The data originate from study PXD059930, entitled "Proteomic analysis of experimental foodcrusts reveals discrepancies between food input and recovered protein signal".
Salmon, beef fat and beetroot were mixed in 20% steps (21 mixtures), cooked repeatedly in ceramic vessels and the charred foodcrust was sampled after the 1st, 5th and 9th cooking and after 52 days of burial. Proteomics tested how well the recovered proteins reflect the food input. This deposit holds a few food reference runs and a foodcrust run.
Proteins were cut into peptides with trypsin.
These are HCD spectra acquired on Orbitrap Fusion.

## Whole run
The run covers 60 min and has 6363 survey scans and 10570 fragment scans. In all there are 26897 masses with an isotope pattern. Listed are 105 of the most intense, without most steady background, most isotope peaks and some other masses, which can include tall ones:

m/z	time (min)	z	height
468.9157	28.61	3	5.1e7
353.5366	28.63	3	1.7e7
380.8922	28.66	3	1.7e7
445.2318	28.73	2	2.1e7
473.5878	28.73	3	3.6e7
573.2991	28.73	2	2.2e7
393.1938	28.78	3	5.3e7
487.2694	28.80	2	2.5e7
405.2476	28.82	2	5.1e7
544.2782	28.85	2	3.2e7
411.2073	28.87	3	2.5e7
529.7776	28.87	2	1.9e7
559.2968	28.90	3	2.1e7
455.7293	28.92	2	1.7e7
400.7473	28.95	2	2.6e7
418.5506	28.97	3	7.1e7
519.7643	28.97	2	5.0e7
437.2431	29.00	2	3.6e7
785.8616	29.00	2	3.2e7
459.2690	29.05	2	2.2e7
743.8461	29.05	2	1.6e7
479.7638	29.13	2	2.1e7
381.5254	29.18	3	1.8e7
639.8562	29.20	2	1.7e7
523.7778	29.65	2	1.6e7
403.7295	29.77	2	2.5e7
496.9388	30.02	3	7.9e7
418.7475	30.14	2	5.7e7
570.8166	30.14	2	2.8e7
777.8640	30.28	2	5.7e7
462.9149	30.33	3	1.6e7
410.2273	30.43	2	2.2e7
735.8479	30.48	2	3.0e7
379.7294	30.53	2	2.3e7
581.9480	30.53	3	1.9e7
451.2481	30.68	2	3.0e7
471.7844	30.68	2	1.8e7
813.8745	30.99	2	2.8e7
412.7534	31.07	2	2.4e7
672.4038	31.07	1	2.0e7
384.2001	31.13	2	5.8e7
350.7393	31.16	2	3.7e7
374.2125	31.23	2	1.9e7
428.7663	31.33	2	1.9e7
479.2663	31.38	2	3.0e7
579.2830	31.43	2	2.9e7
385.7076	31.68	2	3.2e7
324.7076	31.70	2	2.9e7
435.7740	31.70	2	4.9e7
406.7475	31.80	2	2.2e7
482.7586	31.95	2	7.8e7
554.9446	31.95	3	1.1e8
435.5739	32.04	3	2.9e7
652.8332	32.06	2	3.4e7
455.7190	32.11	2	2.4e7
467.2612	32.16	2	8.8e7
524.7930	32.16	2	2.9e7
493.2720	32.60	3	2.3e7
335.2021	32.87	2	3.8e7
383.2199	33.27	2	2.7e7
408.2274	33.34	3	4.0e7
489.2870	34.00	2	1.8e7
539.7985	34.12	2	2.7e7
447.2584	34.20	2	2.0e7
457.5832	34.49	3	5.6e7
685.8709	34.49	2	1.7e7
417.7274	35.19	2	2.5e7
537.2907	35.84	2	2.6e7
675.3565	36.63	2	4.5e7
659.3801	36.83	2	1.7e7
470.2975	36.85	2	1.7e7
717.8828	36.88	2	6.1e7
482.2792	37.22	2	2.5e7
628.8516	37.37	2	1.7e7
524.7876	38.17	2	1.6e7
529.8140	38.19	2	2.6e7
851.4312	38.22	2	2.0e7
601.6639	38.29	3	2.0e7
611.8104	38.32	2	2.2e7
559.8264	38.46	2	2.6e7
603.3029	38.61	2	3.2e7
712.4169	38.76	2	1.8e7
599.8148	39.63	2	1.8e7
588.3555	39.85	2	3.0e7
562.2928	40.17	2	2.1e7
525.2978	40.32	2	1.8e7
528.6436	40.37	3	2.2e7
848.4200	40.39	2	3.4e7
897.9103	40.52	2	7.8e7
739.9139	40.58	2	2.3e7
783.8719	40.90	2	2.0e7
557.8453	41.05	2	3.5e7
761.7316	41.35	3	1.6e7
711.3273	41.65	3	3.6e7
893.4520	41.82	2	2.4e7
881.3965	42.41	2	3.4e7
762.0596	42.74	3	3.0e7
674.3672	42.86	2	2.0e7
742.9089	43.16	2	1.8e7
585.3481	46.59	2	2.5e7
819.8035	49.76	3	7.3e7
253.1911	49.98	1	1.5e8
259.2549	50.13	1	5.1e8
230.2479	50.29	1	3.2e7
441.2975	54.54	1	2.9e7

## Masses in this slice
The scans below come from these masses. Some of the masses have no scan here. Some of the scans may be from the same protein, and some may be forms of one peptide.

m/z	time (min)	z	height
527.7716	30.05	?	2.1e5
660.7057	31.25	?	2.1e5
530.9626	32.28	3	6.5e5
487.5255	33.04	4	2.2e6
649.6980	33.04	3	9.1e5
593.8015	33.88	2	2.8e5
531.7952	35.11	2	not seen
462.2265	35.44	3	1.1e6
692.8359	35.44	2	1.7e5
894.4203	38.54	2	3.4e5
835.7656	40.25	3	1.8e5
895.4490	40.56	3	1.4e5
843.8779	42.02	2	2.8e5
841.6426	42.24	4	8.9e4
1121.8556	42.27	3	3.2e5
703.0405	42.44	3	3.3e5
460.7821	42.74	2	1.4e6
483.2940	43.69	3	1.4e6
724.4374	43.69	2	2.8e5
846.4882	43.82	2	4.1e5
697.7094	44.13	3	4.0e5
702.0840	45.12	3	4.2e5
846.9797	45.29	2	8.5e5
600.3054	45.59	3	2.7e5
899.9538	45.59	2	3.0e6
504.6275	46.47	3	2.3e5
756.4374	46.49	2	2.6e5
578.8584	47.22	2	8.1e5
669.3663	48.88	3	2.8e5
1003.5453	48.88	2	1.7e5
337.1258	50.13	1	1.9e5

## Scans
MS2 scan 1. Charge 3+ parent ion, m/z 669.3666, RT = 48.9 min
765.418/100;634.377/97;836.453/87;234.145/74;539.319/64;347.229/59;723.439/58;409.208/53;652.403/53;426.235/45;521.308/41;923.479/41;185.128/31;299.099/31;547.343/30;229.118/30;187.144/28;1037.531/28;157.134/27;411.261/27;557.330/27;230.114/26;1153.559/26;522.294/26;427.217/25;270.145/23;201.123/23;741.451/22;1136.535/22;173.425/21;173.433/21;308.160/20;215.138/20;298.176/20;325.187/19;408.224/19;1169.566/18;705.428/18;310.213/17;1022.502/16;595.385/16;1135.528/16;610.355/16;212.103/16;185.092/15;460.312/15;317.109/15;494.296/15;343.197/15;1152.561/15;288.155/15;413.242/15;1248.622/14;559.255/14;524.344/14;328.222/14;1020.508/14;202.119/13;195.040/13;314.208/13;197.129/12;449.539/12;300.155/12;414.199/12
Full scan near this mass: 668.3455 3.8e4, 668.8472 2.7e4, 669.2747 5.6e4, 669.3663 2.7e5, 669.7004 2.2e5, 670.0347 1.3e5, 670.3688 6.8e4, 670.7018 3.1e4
Peak annotations:
* 234.145 = y2
* 347.229 = y3
* 460.312 = y4
* 547.343 = y5
* 634.377 = y6
* 765.418 = y7
* 836.453 = y8
* 923.479 = y9
* 1037.531 = y10
* 1152.561 = y11
* 230.114 = b2
* 343.197 = b3
* 557.330 = b5
* 741.451 = b7
* 1020.508 = y10-NH3
* 1135.528 = y11-NH3
* 1248.622 = y12-NH3
* 212.103 = b2-H2O
* 325.187 = b3-H2O
* 426.235 = b4-H2O
* 427.217 = b4-NH3
* 539.319 = b5-H2O
* 652.403 = b6-H2O
* 723.439 = b7-H2O
* 202.119 = a2
* 157.134 = int LA-CO
* 185.128 = int LA
* 187.144 = int TI-CO
* 197.129 = int TI-H2O
* 201.123 = int SL
* 215.138 = int TI
* 229.118 = int LD
* 270.145 = int SSL-H2O
* 288.155 = int SSL
* 299.099 = int DNS-H2O
* 300.155 = int ALD
* 310.213 = int ITI-H2O
* 314.208 = int SLL
* 317.109 = int DNS
* 328.222 = int ITI
* 413.242 = int LALD
* 414.199 = int ALDN
* 1136.535 = y11-NH3+i
Leading candidate: QTITILALDNSAMSSLLSK
Certainty: 99%
Other possibilities: none close

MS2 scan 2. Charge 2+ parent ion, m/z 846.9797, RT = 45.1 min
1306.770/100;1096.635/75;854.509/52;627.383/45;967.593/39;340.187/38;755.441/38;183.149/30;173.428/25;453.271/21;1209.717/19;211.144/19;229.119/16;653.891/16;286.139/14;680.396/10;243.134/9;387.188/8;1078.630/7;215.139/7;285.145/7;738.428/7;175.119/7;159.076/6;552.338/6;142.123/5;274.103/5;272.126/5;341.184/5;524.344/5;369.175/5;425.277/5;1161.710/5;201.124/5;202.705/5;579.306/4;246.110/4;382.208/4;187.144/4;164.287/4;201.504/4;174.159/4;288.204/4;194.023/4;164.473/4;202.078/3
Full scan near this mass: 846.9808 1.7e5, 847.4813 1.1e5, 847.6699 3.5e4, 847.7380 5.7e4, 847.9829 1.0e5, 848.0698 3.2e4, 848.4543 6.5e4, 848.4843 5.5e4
Peak annotations:
* 175.119 = y1
* 288.204 = y2
* 627.383 = y5
* 755.441 = y6
* 854.509 = y7
* 967.593 = y8
* 1096.635 = y9
* 1209.717 = y10
* 1306.770 = y11
* 653.891 = y11^2
* 229.119 = b2
* 286.139 = b3
* 387.188 = b4
* 1078.630 = y9-H2O
* 369.175 = b4-H2O
* 201.124 = a2
* 159.076 = int GT
* 183.149 = int PI-CO
* 211.144 = int PI
* 215.139 = int IE-CO
* 243.134 = int IE
* 274.103 = int N(deam)GT
* 340.187 = int PIE
* 453.271 = int PIEL
* 552.338 = int PIELV
* 680.396 = int PIELVQ
Leading candidate: IN(deam)GTPIELVQPEILR
Certainty: 98%
Other possibilities: none close

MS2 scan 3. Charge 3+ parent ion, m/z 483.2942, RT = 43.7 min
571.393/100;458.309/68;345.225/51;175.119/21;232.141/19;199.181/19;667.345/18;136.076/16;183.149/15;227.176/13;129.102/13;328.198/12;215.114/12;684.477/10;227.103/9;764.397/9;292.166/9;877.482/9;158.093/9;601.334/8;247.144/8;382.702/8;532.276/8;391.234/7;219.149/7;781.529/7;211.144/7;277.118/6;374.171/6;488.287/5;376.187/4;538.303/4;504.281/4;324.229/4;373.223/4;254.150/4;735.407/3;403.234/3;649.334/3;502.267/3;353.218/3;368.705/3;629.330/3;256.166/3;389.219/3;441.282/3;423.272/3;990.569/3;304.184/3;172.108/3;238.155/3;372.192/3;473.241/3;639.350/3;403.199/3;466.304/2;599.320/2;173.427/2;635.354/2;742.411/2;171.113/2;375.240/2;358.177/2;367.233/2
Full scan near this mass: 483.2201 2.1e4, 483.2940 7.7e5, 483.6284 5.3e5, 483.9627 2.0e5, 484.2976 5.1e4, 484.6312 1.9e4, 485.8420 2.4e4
Peak annotations:
* 175.119 = y1
* 232.141 = y2
* 345.225 = y3
* 458.309 = y4
* 571.393 = y5
* 684.477 = y6
* 781.529 = y7
* 353.218 = y9^3
* 292.166 = b2
* 391.234 = b3
* 538.303 = b4
* 667.345 = b5
* 764.397 = b6
* 382.702 = b6^2
* 877.482 = b7
* 990.569 = b8
* 158.093 = y1-NH3
* 215.114 = y2-NH3
* 328.198 = y3-NH3
* 441.282 = y4-NH3
* 373.223 = b3-H2O
* 649.334 = b5-H2O
* 639.350 = a5
* 171.113 = int LG
* 183.149 = int PI-CO
* 199.181 = int IL-CO
* 211.144 = int PI
* 219.149 = int VF-CO
* 227.103 = int EP
* 227.176 = int IL
* 247.144 = int VF
* 277.118 = int FE
* 324.229 = int PIL
* 358.177 = int VFE-H2O
* 374.171 = int FEP
* 375.240 = int KVF
* 376.187 = int VFE
* 473.241 = int VFEP
* 504.281 = int KVFE
* 136.076 = Y immonium
Leading candidate: YKVFEPILLLGR
Certainty: 98%
Other possibilities: none close

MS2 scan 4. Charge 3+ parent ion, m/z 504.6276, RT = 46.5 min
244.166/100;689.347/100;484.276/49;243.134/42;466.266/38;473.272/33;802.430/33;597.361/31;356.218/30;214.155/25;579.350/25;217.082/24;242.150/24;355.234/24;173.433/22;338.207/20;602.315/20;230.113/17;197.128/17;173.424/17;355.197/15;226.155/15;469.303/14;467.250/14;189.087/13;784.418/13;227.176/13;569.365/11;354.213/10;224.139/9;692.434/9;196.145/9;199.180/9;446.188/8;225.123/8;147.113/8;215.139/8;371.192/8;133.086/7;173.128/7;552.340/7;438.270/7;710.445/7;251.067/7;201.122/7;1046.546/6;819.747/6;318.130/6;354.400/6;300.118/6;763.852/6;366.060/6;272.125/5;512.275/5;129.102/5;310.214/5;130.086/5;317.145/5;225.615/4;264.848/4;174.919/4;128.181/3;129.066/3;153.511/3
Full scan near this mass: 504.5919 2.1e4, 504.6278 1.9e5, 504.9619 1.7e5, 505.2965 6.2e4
Peak annotations:
* 147.113 = y1
* 244.166 = y2
* 473.272 = y4
* 602.315 = y5
* 689.347 = y6
* 802.430 = y7
* 242.150 = b2
* 355.234 = b3
* 484.276 = b4
* 597.361 = b5
* 710.445 = b6
* 129.102 = y1-H2O
* 130.086 = y1-NH3
* 226.155 = y2-H2O
* 354.213 = y3-H2O
* 355.197 = y3-NH3
* 784.418 = y7-H2O
* 224.139 = b2-H2O
* 225.123 = b2-NH3
* 338.207 = b3-NH3
* 466.266 = b4-H2O
* 467.250 = b4-NH3
* 579.350 = b5-H2O
* 692.434 = b6-H2O
* 214.155 = a2
* 569.365 = a5
* 173.128 = int LS-CO
* 189.087 = int SE-CO
* 199.180 = int IL-CO
* 201.122 = int LS
* 215.139 = int LE-CO
* 217.082 = int SE
* 227.176 = int IL
* 230.113 = int TQ
* 243.134 = int LE
* 300.118 = int SET-H2O
* 318.130 = int SET
* 356.218 = int ILE
* 446.188 = int SETQ
* 469.303 = int ILEL
Leading candidate: QILELLLSETQPK
Certainty: 99%
Other possibilities: none close

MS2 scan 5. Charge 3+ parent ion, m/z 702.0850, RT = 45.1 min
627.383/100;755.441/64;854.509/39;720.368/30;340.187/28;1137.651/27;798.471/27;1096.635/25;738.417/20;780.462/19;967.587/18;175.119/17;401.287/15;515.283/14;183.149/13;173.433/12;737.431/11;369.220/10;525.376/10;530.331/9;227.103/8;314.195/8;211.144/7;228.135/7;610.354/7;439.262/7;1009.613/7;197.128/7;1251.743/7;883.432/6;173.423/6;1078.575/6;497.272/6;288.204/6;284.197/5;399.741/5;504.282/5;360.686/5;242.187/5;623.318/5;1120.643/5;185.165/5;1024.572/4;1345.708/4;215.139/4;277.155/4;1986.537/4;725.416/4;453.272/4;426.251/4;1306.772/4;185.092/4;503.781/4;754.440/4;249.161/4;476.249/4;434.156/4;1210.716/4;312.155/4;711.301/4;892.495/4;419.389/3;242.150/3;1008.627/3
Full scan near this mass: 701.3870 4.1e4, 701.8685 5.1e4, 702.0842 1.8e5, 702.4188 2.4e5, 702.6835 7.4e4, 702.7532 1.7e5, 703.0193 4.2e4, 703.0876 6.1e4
Compared with scan 2, this peptide measures about 411.29 Da heavier. The peaks in common include scan 2's y1, y2, y5, y6, y7, y8, y9 and y11. Shifted by that mass: scan 2's b4 to 798.471 (b8 here).
Peak annotations:
* 175.119 = y1
* 288.204 = y2
* 401.287 = y3
* 530.331 = y4
* 627.383 = y5
* 314.195 = y5^2
* 755.441 = y6
* 854.509 = y7
* 967.587 = y8
* 1096.635 = y9
* 1306.772 = y11
* 284.197 = b3
* 525.376 = b5
* 798.471 = b8
* 399.741 = b8^2
* 1137.651 = b11
* 610.354 = y5-NH3
* 737.431 = y6-H2O
* 738.417 = y6-NH3
* 369.220 = y6-H2O^2
* 780.462 = b8-H2O
* 439.262 = b9-H2O^2
* 183.149 = int PI-CO
* 211.144 = int PI
* 227.103 = int PE
* 228.135 = int VQ
* 242.187 = int IK
* 340.187 = int PIE
* 453.272 = int PIEL
Leading candidate: GLIKIN(deam)GTPIELVQPEILR
Certainty: 95%
Other possibilities: none close

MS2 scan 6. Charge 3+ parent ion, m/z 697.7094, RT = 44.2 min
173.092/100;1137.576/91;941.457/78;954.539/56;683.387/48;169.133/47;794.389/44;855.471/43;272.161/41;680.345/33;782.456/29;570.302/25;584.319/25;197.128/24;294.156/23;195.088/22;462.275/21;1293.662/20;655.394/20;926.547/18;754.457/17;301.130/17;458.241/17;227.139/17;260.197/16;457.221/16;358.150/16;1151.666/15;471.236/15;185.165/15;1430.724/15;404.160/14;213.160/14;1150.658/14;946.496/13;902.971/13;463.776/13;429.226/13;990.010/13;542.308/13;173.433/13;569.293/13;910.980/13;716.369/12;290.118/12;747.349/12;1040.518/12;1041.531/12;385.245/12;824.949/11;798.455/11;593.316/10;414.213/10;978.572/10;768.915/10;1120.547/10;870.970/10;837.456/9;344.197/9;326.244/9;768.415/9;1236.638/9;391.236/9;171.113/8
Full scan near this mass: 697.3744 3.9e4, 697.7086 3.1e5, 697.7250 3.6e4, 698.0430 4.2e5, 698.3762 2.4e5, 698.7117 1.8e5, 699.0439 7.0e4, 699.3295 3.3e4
Peak annotations:
* 260.197 = y2
* 391.236 = y3
* 462.275 = y4
* 593.316 = y5
* 680.345 = y6
* 794.389 = y7
* 941.457 = y8
* 471.236 = y8^2
* 1040.518 = y9
* 1137.576 = y10
* 569.293 = y10^2
* 1236.638 = y11
* 1293.662 = y12
* 1430.724 = y13
* 173.092 = b2
* 272.161 = b3
* 385.245 = b4
* 798.455 = b7
* 855.471 = b8
* 954.539 = b9
* 1150.658 = b11
* 1120.547 = y10-NH3
* 837.456 = b8-H2O
* 926.547 = a9
* 169.133 = int VP-CO
* 171.113 = int AV
* 185.165 = int VL-CO
* 195.088 = int HG
* 197.128 = int VP
* 213.160 = int VL
* 290.118 = int SMA
* 294.156 = int HGV
* 301.130 = int YH
* 326.244 = int VLL
* 344.197 = int PVF
* 358.150 = int YHG
* 404.160 = int NSMA
* 414.213 = int LYH
* 457.221 = int YHGV
* 458.241 = int PVFN
* 1151.666 = b11+i
Leading candidate: TAVLLYHGVPVFNSMAMLK
Certainty: 99%
Other possibilities: none close

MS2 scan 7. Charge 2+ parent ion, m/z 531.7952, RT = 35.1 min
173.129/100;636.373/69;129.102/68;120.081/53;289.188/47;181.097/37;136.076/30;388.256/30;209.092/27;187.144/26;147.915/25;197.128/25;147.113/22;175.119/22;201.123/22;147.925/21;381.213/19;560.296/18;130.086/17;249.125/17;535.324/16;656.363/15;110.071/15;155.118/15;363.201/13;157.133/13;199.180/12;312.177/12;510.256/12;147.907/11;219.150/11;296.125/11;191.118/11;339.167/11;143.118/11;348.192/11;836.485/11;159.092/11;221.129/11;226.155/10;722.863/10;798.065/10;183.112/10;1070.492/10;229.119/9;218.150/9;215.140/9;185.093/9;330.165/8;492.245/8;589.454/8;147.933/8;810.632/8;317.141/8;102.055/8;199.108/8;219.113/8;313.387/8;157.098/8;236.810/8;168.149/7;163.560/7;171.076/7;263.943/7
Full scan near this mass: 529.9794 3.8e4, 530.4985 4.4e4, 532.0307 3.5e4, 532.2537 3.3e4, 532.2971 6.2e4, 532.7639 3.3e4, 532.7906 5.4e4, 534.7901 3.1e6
Peak annotations:
* 147.113 = y1
* 218.150 = y2
* 289.188 = y3
* 388.256 = y4
* 535.324 = y5
* 636.373 = y6
* 836.485 = y8
* 129.102 = y1-H2O
* 130.086 = y1-NH3
* 201.123 = y2-NH3
* 209.092 = b2-H2O
* 296.125 = b3-H2O
* 510.256 = b5-H2O
* 102.055 = a1
* 199.108 = a2
* 348.192 = int TFV
* 120.081 = F immonium
Leading candidate: EPSITFVAAK
Certainty: 65%
Other possibilities: EPSLTFVAAK (30%)

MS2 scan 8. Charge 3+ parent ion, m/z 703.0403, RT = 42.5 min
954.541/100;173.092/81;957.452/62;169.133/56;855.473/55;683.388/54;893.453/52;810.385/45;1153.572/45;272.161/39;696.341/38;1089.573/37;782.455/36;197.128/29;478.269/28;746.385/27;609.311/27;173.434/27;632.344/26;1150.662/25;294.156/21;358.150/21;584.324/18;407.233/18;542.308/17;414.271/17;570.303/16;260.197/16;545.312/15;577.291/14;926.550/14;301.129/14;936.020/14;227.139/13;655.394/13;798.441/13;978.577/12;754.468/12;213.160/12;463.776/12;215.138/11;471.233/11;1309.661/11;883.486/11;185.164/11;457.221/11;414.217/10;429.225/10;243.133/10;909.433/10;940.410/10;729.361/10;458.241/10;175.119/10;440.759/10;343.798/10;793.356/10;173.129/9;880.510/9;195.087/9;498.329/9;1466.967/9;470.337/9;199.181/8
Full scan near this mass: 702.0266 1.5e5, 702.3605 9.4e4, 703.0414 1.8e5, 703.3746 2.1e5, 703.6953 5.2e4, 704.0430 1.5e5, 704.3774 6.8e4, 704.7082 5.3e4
Relative to scan 6, this peptide measures about 15.99 Da heavier. Shared peaks include that scan's b2, b3, b8, b9, b11 and y2. Shifted by that mass: scan 6's y3 to 407.233, y4 to 478.269, y5 to 609.311, y6 to 696.341, y7 to 810.385.
Peak annotations:
* 260.197 = y2
* 407.233 = y3
* 478.269 = y4
* 609.311 = y5
* 696.341 = y6
* 810.385 = y7
* 957.452 = y8
* 1153.572 = y10
* 577.291 = y10^2
* 1309.661 = y12
* 173.092 = b2
* 272.161 = b3
* 498.329 = b5
* 855.473 = b8
* 954.541 = b9
* 1150.662 = b11
* 414.271 = y4-CH4SO
* 545.312 = y5-CH4SO
* 632.344 = y6-CH4SO
* 746.385 = y7-CH4SO
* 793.356 = y7-NH3
* 893.453 = y8-CH4SO
* 1089.573 = y10-CH4SO
* 470.337 = a5
* 926.550 = a9
* 169.133 = int VP-CO
* 185.164 = int VL-CO
* 195.087 = int HG
* 197.128 = int VP
* 213.160 = int VL
* 294.156 = int HGV
* 301.129 = int YH
* 358.150 = int YHG
* 414.217 = int LYH
* 457.221 = int YHGV
* 458.241 = int PVFN
* 471.233 = int LYHG
Leading candidate: TAVLLYHGVPVFNSMAM(ox)LK
Certainty: 99%
Other possibilities: none close

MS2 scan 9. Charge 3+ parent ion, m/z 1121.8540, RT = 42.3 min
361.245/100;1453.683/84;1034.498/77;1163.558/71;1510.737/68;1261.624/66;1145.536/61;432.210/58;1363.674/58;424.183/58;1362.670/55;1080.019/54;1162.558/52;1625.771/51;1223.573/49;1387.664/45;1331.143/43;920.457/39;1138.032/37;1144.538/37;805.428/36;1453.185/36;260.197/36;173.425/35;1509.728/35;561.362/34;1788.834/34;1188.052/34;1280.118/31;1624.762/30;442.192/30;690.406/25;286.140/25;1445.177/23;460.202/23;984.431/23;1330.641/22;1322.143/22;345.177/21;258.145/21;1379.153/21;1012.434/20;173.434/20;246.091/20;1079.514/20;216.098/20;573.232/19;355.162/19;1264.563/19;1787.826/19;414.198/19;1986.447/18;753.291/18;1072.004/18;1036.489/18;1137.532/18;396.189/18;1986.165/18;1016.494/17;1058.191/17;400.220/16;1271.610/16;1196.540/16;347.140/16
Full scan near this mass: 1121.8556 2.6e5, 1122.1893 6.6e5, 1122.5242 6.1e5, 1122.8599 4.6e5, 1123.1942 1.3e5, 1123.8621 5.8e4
Peak annotations:
* 260.197 = y2
* 361.245 = y3
* 561.362 = y5
* 690.406 = y6
* 805.428 = y7
* 920.457 = y8
* 1034.498 = y9
* 1162.558 = y10
* 1261.624 = y11
* 1362.670 = y12
* 1509.728 = y13
* 1624.762 = y14
* 1787.826 = y15
* 1080.019 = y19^2
* 1137.532 = y20^2
* 1188.052 = y21^2
* 1223.573 = y22^2
* 1280.118 = y23^2
* 1330.641 = y24^2
* 1387.664 = y25^2
* 1453.185 = y26^2
* 1016.494 = y9-H2O
* 1144.538 = y10-H2O
* 1145.536 = y10-NH3
* 1271.610 = y23-NH3^2
* 1322.143 = y24-NH3^2
* 1379.153 = y25-NH3^2
* 442.192 = b5-NH3
* 573.232 = b6-NH3
* 216.098 = int NT
* 246.091 = int MN
* 347.140 = int MNT
* 400.220 = int NTLA
* 1138.032 = y20^2+i
* 1163.558 = y10+i
* 1331.143 = y24^2+i
* 1363.674 = y12+i
* 1453.683 = y26^2+i
* 1625.771 = y14+i
* 1788.834 = y15+i
Leading candidate: SSNGIMNTLATDGAN(deam)KYDFTVQNDDETVTLK
Certainty: 85%
Other possibilities: none close

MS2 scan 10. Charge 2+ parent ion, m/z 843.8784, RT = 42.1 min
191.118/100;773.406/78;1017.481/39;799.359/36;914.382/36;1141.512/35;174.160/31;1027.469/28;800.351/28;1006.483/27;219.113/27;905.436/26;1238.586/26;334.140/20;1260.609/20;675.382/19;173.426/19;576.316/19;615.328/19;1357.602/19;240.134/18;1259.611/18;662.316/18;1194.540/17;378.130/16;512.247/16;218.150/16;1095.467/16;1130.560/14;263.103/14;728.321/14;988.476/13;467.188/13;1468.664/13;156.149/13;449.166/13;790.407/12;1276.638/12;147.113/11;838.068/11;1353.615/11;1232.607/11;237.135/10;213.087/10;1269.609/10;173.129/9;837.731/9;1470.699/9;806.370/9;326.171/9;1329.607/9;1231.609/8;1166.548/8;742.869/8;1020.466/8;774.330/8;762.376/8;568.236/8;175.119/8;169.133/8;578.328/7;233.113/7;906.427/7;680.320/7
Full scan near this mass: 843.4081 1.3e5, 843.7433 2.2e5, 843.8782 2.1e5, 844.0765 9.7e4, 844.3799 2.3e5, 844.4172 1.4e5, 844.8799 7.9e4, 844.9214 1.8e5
Peak annotations:
* 233.113 = y2
* 800.351 = y7
* 219.113 = b2
* 334.140 = b3
* 449.166 = b4
* 774.330 = b7
* 799.359 = y14-H2O^2
* 191.118 = a2
* 326.171 = int PDI
* 378.130 = int FDD
* 467.188 = int HVDD
* 576.316 = int PDIIH
* 675.382 = int PDIIHV
Leading candidate: AFDDPDIIHVDDTVD
Certainty: 99%
Other possibilities: none close

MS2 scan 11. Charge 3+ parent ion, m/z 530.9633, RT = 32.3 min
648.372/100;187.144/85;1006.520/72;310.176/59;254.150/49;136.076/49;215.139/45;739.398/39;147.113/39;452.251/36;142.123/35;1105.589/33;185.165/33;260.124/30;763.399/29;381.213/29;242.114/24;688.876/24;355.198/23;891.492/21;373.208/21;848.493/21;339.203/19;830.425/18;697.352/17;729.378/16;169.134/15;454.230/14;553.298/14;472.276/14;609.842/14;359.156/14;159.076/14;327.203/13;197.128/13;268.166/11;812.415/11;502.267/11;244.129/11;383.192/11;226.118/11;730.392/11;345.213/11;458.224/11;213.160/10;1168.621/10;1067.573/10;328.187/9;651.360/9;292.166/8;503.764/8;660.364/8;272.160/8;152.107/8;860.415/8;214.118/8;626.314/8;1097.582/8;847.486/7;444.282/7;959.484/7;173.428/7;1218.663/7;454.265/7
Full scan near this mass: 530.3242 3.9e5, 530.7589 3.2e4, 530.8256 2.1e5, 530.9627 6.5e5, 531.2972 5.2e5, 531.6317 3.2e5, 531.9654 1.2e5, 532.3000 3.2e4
Peak annotations:
* 147.113 = y1
* 310.176 = y2
* 381.213 = y3
* 452.251 = y4
* 648.372 = y6
* 763.399 = y7
* 891.492 = y8
* 1006.520 = y9
* 503.764 = y9^2
* 1105.589 = y10
* 553.298 = y10^2
* 1218.663 = y11
* 609.842 = y11^2
* 660.364 = y12^2
* 688.876 = y13^2
* 739.398 = y14^2
* 215.139 = b2
* 272.160 = b3
* 373.208 = b4
* 292.166 = y2-H2O
* 651.360 = y12-H2O^2
* 730.392 = y14-H2O^2
* 197.128 = b2-H2O
* 254.150 = b3-H2O
* 355.198 = b4-H2O
* 187.144 = a2
* 345.213 = a4
* 159.076 = int TG
* 185.165 = int LV-CO
* 213.160 = int LV
* 242.114 = int TGT-H2O
* 244.129 = int DK
* 260.124 = int TGT
* 268.166 = int PVA
* 328.187 = int LVD
* 339.203 = int PVAA
* 359.156 = int DKD
* 383.192 = int DPVA
* 458.224 = int VDKD
* 502.267 = int PVAAY
* 136.076 = Y immonium
Leading candidate: ITGTLVDKDPVAAYK
Certainty: 99%
Other possibilities: none close

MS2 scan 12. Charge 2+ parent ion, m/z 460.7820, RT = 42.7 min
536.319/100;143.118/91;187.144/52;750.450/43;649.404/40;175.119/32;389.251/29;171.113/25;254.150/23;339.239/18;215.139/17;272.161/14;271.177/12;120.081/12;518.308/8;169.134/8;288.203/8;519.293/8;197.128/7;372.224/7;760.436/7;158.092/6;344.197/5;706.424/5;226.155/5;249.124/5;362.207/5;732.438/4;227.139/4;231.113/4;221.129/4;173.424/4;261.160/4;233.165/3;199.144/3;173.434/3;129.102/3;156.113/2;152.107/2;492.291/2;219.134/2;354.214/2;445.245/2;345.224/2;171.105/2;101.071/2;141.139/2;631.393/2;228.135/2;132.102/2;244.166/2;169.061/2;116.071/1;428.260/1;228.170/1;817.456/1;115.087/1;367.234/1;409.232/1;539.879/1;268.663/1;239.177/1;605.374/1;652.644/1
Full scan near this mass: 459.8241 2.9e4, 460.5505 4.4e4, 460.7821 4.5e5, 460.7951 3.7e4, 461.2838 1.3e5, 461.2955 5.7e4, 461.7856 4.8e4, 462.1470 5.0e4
Peak annotations:
* 175.119 = y1
* 288.203 = y2
* 389.251 = y3
* 536.319 = y4
* 268.663 = y4^2
* 649.404 = y5
* 750.450 = y6
* 171.113 = b2
* 272.161 = b3
* 158.092 = y1-NH3
* 271.177 = y2-NH3
* 372.224 = y3-NH3
* 518.308 = y4-H2O
* 519.293 = y4-NH3
* 631.393 = y5-H2O
* 732.438 = y6-H2O
* 254.150 = b3-H2O
* 367.234 = b4-H2O
* 143.118 = a2
* 244.166 = a3
* 187.144 = int LT-CO
* 197.128 = int LT-H2O
* 215.139 = int LT
* 221.129 = int FT-CO
* 231.113 = int FT-H2O
* 233.165 = int LF-CO
* 249.124 = int FT
* 261.160 = int LF
* 344.197 = int TLF-H2O
* 362.207 = int TLF
* 120.081 = F immonium
Leading candidate: GLTLFTLR
Certainty: 99%
Other possibilities: none close

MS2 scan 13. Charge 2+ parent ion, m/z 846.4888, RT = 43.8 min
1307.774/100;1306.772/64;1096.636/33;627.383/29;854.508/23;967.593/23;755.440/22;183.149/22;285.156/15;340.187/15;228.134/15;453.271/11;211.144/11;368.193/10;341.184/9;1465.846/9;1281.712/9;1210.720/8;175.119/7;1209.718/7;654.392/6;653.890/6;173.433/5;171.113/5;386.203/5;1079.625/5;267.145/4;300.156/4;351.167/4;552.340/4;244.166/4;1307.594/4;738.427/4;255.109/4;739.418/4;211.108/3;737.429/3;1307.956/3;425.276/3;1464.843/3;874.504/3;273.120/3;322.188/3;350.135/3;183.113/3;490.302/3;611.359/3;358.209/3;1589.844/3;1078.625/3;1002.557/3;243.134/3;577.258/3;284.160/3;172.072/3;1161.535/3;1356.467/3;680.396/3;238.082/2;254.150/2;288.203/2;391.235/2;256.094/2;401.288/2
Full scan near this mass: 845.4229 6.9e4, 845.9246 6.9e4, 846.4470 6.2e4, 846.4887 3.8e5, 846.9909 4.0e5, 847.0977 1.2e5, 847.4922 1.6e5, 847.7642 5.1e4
Against scan 2, this peptide measures about 0.98 Da lighter. The peaks in common include that scan's y5, y6, y7, y8, y9, y10, y11 and y11^2. Moved by the same mass: scan 2's b2 to 228.134, b3 to 285.156, b4 to 386.203.
Peak annotations:
* 175.119 = y1
* 288.203 = y2
* 401.288 = y3
* 627.383 = y5
* 755.440 = y6
* 854.508 = y7
* 967.593 = y8
* 1096.636 = y9
* 1209.718 = y10
* 1306.772 = y11
* 653.890 = y11^2
* 1464.843 = y13
* 228.134 = b2
* 285.156 = b3
* 386.203 = b4
* 737.429 = y6-H2O
* 1078.625 = y9-H2O
* 211.108 = b2-NH3
* 267.145 = b3-H2O
* 368.193 = b4-H2O
* 358.209 = a4
* 172.072 = int NG
* 183.149 = int PI-CO
* 211.144 = int PI
* 243.134 = int IE
* 255.109 = int NGT-H2O
* 273.120 = int NGT
* 340.187 = int PIE
* 453.271 = int PIEL
* 552.340 = int PIELV
* 680.396 = int PIELVQ
* 654.392 = y11^2+i
* 1210.720 = y10+i
* 1307.774 = y11+i
Leading candidate: INGTPIELVQPEILR
Certainty: 99%
Other possibilities: none close

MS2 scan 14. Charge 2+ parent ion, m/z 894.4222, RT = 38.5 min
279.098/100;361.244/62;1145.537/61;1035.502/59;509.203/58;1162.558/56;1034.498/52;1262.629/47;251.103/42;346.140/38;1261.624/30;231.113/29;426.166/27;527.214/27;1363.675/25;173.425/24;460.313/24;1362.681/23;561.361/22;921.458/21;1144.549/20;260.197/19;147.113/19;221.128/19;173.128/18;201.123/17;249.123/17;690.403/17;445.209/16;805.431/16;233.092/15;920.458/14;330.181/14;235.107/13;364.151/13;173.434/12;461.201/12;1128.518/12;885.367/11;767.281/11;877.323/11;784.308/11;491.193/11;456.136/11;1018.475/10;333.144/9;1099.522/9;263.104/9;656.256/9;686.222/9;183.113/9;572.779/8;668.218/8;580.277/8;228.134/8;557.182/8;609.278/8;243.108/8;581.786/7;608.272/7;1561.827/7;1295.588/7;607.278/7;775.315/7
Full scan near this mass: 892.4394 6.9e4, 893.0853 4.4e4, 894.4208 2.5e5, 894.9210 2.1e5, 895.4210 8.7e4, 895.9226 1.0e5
Relative to scan 9, this peptide measures about 1575.71 Da lighter. The peaks in common include scan 9's y5, y6, y7, y8, y9, y10, y11 and y12.
Peak annotations:
* 147.113 = y1
* 260.197 = y2
* 361.244 = y3
* 460.313 = y4
* 561.361 = y5
* 690.403 = y6
* 805.431 = y7
* 920.458 = y8
* 1034.498 = y9
* 1162.558 = y10
* 581.786 = y10^2
* 1261.624 = y11
* 1362.681 = y12
* 279.098 = b2
* 426.166 = b3
* 527.214 = b4
* 1144.549 = y10-H2O
* 1145.537 = y10-NH3
* 572.779 = y10-H2O^2
* 509.203 = b4-H2O
* 608.272 = b5-H2O
* 251.103 = a2
* 173.128 = int TV-CO
* 183.113 = int TV-H2O
* 201.123 = int TV
* 221.128 = int FT-CO
* 228.134 = int VQ
* 231.113 = int FT-H2O
* 235.107 = int DF-CO
* 243.108 = int QN
* 249.123 = int FT
* 263.104 = int DF
* 346.140 = int DFT-H2O
* 364.151 = int DFT
* 1035.502 = y9+i
* 1363.675 = y12+i
Leading candidate: YDFTVQNDDETVTLK
Certainty: 99%
Other possibilities: none close

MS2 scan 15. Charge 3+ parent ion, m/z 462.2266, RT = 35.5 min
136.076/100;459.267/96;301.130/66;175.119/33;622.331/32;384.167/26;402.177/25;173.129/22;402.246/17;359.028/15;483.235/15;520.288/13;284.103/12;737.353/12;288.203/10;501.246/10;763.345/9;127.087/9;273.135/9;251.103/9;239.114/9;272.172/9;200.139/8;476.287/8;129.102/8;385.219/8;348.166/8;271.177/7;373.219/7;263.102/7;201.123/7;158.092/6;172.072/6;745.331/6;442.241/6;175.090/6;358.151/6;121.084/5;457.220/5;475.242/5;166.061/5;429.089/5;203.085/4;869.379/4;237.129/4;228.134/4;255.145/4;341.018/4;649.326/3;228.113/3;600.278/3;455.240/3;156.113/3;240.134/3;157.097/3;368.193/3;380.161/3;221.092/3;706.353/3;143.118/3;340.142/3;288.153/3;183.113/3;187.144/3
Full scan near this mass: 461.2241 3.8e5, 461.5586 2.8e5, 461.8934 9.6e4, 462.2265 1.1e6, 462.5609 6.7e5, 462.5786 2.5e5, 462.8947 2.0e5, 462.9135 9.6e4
Peak annotations:
* 175.119 = y1
* 288.203 = y2
* 402.246 = y3
* 459.267 = y4
* 622.331 = y5
* 737.353 = y6
* 301.130 = b2
* 402.177 = b3
* 501.246 = b4
* 763.345 = b6
* 158.092 = y1-NH3
* 271.177 = y2-NH3
* 385.219 = y3-NH3
* 442.241 = y4-NH3
* 384.167 = b3-H2O
* 483.235 = b4-H2O
* 745.331 = b6-H2O
* 273.135 = a2
* 172.072 = int GN
* 173.129 = int TV-CO
* 183.113 = int TV-H2O
* 200.139 = int NL-CO
* 201.123 = int TV
* 221.092 = int YG
* 228.134 = int NL
* 239.114 = int HT
* 263.102 = int FD
* 136.076 = Y immonium
Leading candidate: YHTVFDYGNLR
Certainty: 99%
Other possibilities: none close

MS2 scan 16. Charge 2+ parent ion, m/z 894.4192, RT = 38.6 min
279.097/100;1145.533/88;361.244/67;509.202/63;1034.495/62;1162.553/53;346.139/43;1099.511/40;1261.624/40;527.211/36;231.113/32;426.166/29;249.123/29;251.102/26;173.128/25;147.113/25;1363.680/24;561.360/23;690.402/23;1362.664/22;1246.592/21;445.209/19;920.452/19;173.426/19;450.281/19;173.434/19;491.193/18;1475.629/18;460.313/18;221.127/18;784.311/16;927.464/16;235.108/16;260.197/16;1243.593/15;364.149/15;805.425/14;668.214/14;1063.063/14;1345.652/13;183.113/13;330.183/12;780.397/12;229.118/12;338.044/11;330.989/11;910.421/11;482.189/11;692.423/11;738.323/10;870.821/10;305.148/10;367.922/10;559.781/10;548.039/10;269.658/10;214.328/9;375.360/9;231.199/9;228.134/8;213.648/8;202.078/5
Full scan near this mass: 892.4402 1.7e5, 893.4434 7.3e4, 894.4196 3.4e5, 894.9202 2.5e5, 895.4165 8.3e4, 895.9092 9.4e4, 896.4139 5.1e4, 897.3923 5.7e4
The same precursor as scan 14 and at about the same time. The peaks in common include scan 14's y5, y6, y7, y8, y9, y10, y11 and y12.
Peak annotations:
* 147.113 = y1
* 260.197 = y2
* 361.244 = y3
* 460.313 = y4
* 561.360 = y5
* 690.402 = y6
* 805.425 = y7
* 920.452 = y8
* 1034.495 = y9
* 1162.553 = y10
* 1261.624 = y11
* 1362.664 = y12
* 279.097 = b2
* 426.166 = b3
* 527.211 = b4
* 1145.533 = y10-NH3
* 1345.652 = y12-NH3
* 509.202 = b4-H2O
* 251.102 = a2
* 221.127 = int FT-CO
* 228.134 = int VQ
* 231.113 = int FT-H2O
* 249.123 = int FT
* 346.139 = int DFT-H2O
* 364.149 = int DFT
Leading candidate: YDFTVQNDDETVTLK
Certainty: 99%
Other possibilities: none close

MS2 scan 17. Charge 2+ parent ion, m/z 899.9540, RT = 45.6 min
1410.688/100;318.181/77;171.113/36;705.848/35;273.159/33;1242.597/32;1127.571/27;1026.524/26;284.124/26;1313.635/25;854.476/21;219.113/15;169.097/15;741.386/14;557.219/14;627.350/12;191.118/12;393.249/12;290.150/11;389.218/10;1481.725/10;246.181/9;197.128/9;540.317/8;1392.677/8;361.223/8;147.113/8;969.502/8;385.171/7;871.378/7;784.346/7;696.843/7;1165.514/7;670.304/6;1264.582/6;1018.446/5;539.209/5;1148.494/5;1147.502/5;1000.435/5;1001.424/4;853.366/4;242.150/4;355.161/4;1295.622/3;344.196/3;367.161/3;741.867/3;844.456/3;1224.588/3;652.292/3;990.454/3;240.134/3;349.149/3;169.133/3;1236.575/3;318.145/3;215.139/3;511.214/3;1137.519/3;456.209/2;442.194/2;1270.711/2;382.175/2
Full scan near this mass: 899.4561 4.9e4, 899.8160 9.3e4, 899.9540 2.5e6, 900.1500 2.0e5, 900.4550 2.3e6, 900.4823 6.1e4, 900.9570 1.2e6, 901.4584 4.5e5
Peak annotations:
* 147.113 = y1
* 246.181 = y2
* 393.249 = y3
* 540.317 = y4
* 627.350 = y5
* 741.386 = y6
* 854.476 = y7
* 969.502 = y8
* 1026.524 = y9
* 1127.571 = y10
* 1242.597 = y11
* 1313.635 = y12
* 1410.688 = y13
* 705.848 = y13^2
* 1481.725 = y14
* 171.113 = b2
* 318.181 = b3
* 389.218 = b4
* 1224.588 = y11-H2O
* 1295.622 = y12-H2O
* 1392.677 = y13-H2O
* 696.843 = y13-H2O^2
* 361.223 = a4
* 169.097 = int AP
* 191.118 = int AF-CO
* 219.113 = int AF
* 240.134 = int APA
* 284.124 = int PAD
* 290.150 = int AFA
* 349.149 = int NSF
* 355.161 = int APAD
* 382.175 = int SFF
* 385.171 = int PADT
* 442.194 = int PADTG
* 557.219 = int PADTGD
Leading candidate: VAFAPADTGDLNSFFVK
Certainty: 99%
Other possibilities: none close

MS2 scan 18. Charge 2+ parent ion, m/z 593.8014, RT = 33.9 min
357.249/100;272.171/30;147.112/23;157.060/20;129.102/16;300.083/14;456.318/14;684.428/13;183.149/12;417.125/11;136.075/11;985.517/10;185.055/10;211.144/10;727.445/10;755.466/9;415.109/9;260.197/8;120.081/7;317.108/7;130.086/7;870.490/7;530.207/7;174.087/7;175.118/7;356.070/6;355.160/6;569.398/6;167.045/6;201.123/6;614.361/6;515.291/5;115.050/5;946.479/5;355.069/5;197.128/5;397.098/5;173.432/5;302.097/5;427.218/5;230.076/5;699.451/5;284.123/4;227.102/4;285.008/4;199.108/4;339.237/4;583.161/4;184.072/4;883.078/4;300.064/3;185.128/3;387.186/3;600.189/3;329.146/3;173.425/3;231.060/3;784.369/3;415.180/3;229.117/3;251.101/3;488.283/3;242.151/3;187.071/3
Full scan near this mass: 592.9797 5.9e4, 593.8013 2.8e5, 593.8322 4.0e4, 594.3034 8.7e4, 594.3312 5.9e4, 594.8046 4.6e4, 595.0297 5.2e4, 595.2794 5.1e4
Peak annotations:
* 147.112 = y1
* 260.197 = y2
* 357.249 = y3
* 456.318 = y4
* 569.398 = y5
* 684.428 = y6
* 755.466 = y7
* 870.490 = y8
* 985.517 = y9
* 317.108 = b3
* 129.102 = y1-H2O
* 130.086 = y1-NH3
* 339.237 = y3-H2O
* 184.072 = b2-H2O
* 185.055 = b2-NH3
* 300.083 = b3-NH3
* 415.109 = b4-NH3
* 600.189 = b6-H2O
* 174.087 = a2
* 183.149 = int PL-CO
* 187.071 = int DA
* 197.128 = int VP
* 201.123 = int DI-CO
* 211.144 = int PL
* 229.117 = int DI
* 230.076 = int ND
* 231.060 = int DD
* 302.097 = int DDA
* 415.180 = int DADI
* 417.125 = int DDAD
Leading candidate: SNDDADIVPLK
Certainty: 99%
Other possibilities: none close

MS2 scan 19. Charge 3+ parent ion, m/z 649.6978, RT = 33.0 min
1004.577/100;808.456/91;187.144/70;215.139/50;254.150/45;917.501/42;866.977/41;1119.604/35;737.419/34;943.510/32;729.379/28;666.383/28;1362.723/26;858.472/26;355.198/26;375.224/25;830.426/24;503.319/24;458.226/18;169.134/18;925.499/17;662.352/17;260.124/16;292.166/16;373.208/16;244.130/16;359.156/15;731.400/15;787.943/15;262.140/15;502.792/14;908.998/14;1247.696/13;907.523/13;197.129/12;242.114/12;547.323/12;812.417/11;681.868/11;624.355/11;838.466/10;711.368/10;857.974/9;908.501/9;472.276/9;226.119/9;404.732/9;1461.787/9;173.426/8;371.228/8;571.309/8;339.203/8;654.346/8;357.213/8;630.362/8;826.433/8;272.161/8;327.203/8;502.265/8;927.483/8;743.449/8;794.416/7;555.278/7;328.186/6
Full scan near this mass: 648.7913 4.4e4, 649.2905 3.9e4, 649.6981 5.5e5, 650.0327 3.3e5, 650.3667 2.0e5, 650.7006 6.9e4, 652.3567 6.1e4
Compared with scan 11, the neutral mass is about 356.20 Da heavier. Shared peaks include that scan's b2, b3 and b4. Shifted by that mass: that scan's y1 to 503.319 (y4 here), y2 to 666.383 (y5 here), y3 to 737.419 (y6 here), y4 to 808.456 (y7 here), y6 to 1004.577 (y9 here).
Peak annotations:
* 262.140 = y2
* 375.224 = y3
* 503.319 = y4
* 666.383 = y5
* 737.419 = y6
* 808.456 = y7
* 404.732 = y7^2
* 907.523 = y8
* 1004.577 = y9
* 502.792 = y9^2
* 1119.604 = y10
* 1247.696 = y11
* 624.355 = y11^2
* 1362.723 = y12
* 681.868 = y12^2
* 1461.787 = y13
* 731.400 = y13^2
* 787.943 = y14^2
* 838.466 = y15^2
* 866.977 = y16^2
* 917.501 = y17^2
* 215.139 = b2
* 272.161 = b3
* 373.208 = b4
* 943.510 = b9
* 244.130 = y2-H2O
* 357.213 = y3-H2O
* 857.974 = y16-H2O^2
* 858.472 = y16-NH3^2
* 908.501 = y17-H2O^2
* 197.129 = b2-H2O
* 254.150 = b3-H2O
* 355.198 = b4-H2O
* 925.499 = b9-H2O
* 187.144 = a2
* 242.114 = int TGT-H2O
* 260.124 = int TGT
* 292.166 = int YK
* 328.186 = int LVD
* 339.203 = int PVAA
* 359.156 = int DKD
* 371.228 = int GTLV
* 458.226 = int VDKD
* 502.265 = int PVAAY
* 630.362 = int PVAAYK
* 908.998 = y17-H2O^2+i
Leading candidate: ITGTLVDKDPVAAYKLDK
Certainty: 99%
Other possibilities: none close

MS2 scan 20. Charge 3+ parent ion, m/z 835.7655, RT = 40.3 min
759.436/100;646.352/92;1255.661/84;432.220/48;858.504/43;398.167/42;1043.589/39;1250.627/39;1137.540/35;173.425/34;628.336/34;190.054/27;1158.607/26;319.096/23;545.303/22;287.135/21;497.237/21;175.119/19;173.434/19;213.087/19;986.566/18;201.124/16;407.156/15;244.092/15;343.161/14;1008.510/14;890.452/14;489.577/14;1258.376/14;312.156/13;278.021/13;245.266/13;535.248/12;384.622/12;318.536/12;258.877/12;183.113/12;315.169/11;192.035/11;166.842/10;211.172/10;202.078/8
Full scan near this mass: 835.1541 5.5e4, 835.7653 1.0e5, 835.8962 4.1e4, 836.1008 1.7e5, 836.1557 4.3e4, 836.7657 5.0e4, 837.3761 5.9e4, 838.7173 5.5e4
Peak annotations:
* 175.119 = y1
* 432.220 = y4
* 545.303 = y5
* 646.352 = y6
* 759.436 = y7
* 858.504 = y8
* 986.566 = y9
* 1043.589 = y10
* 1158.607 = y11
* 1255.661 = y12
* 628.336 = y12^2
* 1008.510 = b9
* 1137.540 = b10
* 1250.627 = b11
* 287.135 = y2-NH3
* 315.169 = y6-NH3^2
* 244.092 = b3-H2O
* 343.161 = b4-H2O
* 213.087 = int PD
* 398.167 = int PDGQ
* 407.156 = int NYE
* 497.237 = int PDGQV
* 535.248 = int EKNY
Leading candidate: SSSVIEKNYELPDGQVITIGAER
Certainty: 99%
Other possibilities: none close

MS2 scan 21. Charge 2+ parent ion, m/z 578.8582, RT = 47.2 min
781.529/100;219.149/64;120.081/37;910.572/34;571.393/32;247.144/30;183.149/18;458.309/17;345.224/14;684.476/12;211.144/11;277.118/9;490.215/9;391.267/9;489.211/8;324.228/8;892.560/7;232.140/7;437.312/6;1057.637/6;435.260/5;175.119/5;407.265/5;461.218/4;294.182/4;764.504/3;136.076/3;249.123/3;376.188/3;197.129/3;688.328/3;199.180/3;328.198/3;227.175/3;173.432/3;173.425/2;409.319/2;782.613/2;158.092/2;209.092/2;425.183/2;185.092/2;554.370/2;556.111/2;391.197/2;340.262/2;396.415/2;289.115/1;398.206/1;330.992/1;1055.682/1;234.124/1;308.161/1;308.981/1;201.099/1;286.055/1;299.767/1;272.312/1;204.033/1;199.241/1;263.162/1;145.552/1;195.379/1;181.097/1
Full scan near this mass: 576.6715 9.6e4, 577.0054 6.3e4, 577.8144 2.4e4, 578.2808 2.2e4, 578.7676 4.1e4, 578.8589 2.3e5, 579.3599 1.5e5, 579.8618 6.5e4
Against scan 3, the neutral mass is about 291.16 Da lighter. Shared peaks include scan 3's y1, y2, y3, y4, y5, y6 and y7. Shifted by that mass: that scan's b4 to 247.144 (b2 here), b5 to 376.188 (b3 here).
Peak annotations:
* 175.119 = y1
* 232.140 = y2
* 345.224 = y3
* 458.309 = y4
* 571.393 = y5
* 684.476 = y6
* 781.529 = y7
* 391.267 = y7^2
* 910.572 = y8
* 1057.637 = y9
* 247.144 = b2
* 376.188 = b3
* 158.092 = y1-NH3
* 328.198 = y3-NH3
* 554.370 = y5-NH3
* 764.504 = y7-NH3
* 892.560 = y8-H2O
* 219.149 = a2
* 183.149 = int PI-CO
* 199.180 = int IL-CO
* 211.144 = int PI
* 227.175 = int IL
* 249.123 = int FE-CO
* 277.118 = int FE
* 324.228 = int PIL
* 340.262 = int ILL
* 437.312 = int PILL
* 120.081 = F immonium
Leading candidate: VFEPILLLGR
Certainty: 99%
Other possibilities: none close

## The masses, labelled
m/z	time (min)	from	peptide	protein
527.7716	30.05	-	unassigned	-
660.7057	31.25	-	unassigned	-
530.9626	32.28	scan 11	ITGTLVDKDPVAAYK	FAS1 domain-containing protein (A0A0J8BLI2)
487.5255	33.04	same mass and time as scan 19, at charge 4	ITGTLVDKDPVAAYKLDK	FAS1 domain-containing protein (A0A0J8BLI2)
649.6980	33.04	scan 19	ITGTLVDKDPVAAYKLDK	FAS1 domain-containing protein (A0A0J8BLI2)
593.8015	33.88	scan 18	SNDDADIVPLK	Aspartic proteinase (A0A0J8B6A3)
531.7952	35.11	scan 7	EPSITFVAAK (I or L uncertain)	Aspartic proteinase (A0A0J8B6A3)
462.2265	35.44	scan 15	YHTVFDYGNLR	Aspartic proteinase (A0A0J8B6A3)
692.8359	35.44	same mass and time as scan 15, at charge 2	YHTVFDYGNLR	Aspartic proteinase (A0A0J8B6A3)
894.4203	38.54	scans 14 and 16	YDFTVQNDDETVTLK	FAS1 domain-containing protein (A0A0J8BLI2)
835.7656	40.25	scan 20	SSSVIEKNYELPDGQVITIGAER	-
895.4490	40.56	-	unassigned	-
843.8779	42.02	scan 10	AFDDPDIIHVDDTVD	Obg-like ATPase 1 (A0A0J8BVF1)
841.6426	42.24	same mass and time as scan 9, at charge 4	SSNGIMNTLATDGAN(deam)KYDFTVQNDDETVTLK	FAS1 domain-containing protein (A0A0J8BLI2)
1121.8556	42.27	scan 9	SSNGIMNTLATDGAN(deam)KYDFTVQNDDETVTLK	FAS1 domain-containing protein (A0A0J8BLI2)
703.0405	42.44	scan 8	TAVLLYHGVPVFNSMAM(ox)LK	FAS1 domain-containing protein (A0A0J8BLI2)
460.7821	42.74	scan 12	GLTLFTLR	FAS1 domain-containing protein (A0A0J8BLI2)
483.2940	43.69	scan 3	YKVFEPILLLGR	40S ribosomal protein S16 (A0A0J8E5V8)
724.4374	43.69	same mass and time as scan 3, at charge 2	YKVFEPILLLGR	40S ribosomal protein S16 (A0A0J8E5V8)
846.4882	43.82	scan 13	INGTPIELVQPEILR	40S ribosomal protein S16 (A0A0J8E5V8)
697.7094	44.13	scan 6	TAVLLYHGVPVFNSMAMLK	FAS1 domain-containing protein (A0A0J8BLI2)
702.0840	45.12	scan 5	GLIKIN(deam)GTPIELVQPEILR	40S ribosomal protein S16 (A0A0J8E5V8)
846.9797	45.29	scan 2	IN(deam)GTPIELVQPEILR	40S ribosomal protein S16 (A0A0J8E5V8)
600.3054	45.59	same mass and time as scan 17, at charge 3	VAFAPADTGDLNSFFVK	FAS1 domain-containing protein (A0A0J8BLI2)
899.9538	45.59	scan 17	VAFAPADTGDLNSFFVK	FAS1 domain-containing protein (A0A0J8BLI2)
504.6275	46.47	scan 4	QILELLLSETQPK	Aspartic proteinase (A0A0J8B6A3)
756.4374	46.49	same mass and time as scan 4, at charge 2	QILELLLSETQPK	Aspartic proteinase (A0A0J8B6A3)
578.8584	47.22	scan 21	VFEPILLLGR	40S ribosomal protein S16 (A0A0J8E5V8)
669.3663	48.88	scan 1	QTITILALDNSAMSSLLSK	FAS1 domain-containing protein (A0A0J8BLI2)
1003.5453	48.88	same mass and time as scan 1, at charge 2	QTITILALDNSAMSSLLSK	FAS1 domain-containing protein (A0A0J8BLI2)
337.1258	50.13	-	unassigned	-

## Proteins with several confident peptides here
- Scans 1, 6, 8, 9, 11, 12, 14, 16, 17 and 19: 8 peptides of FAS1 domain-containing protein (BVRB_9g206520, A0A0J8BLI2). These scans cover residues 57-83, 137-153, 247-296 and 304-321 of its 402 residues.
- Scans 2, 3, 5, 13 and 21: 4 peptides of 40S ribosomal protein S16 (BVRB_3g070690, A0A0J8E5V8). These scans cover residues 31-61 of its 147 residues.
- Scans 4, 7, 15 and 18: 4 peptides of Aspartic proteinase (BVRB_009290, A0A0J8B6A3). These scans cover residues 72-82, 183-192, 334-346 and 496-506 of its 513 residues.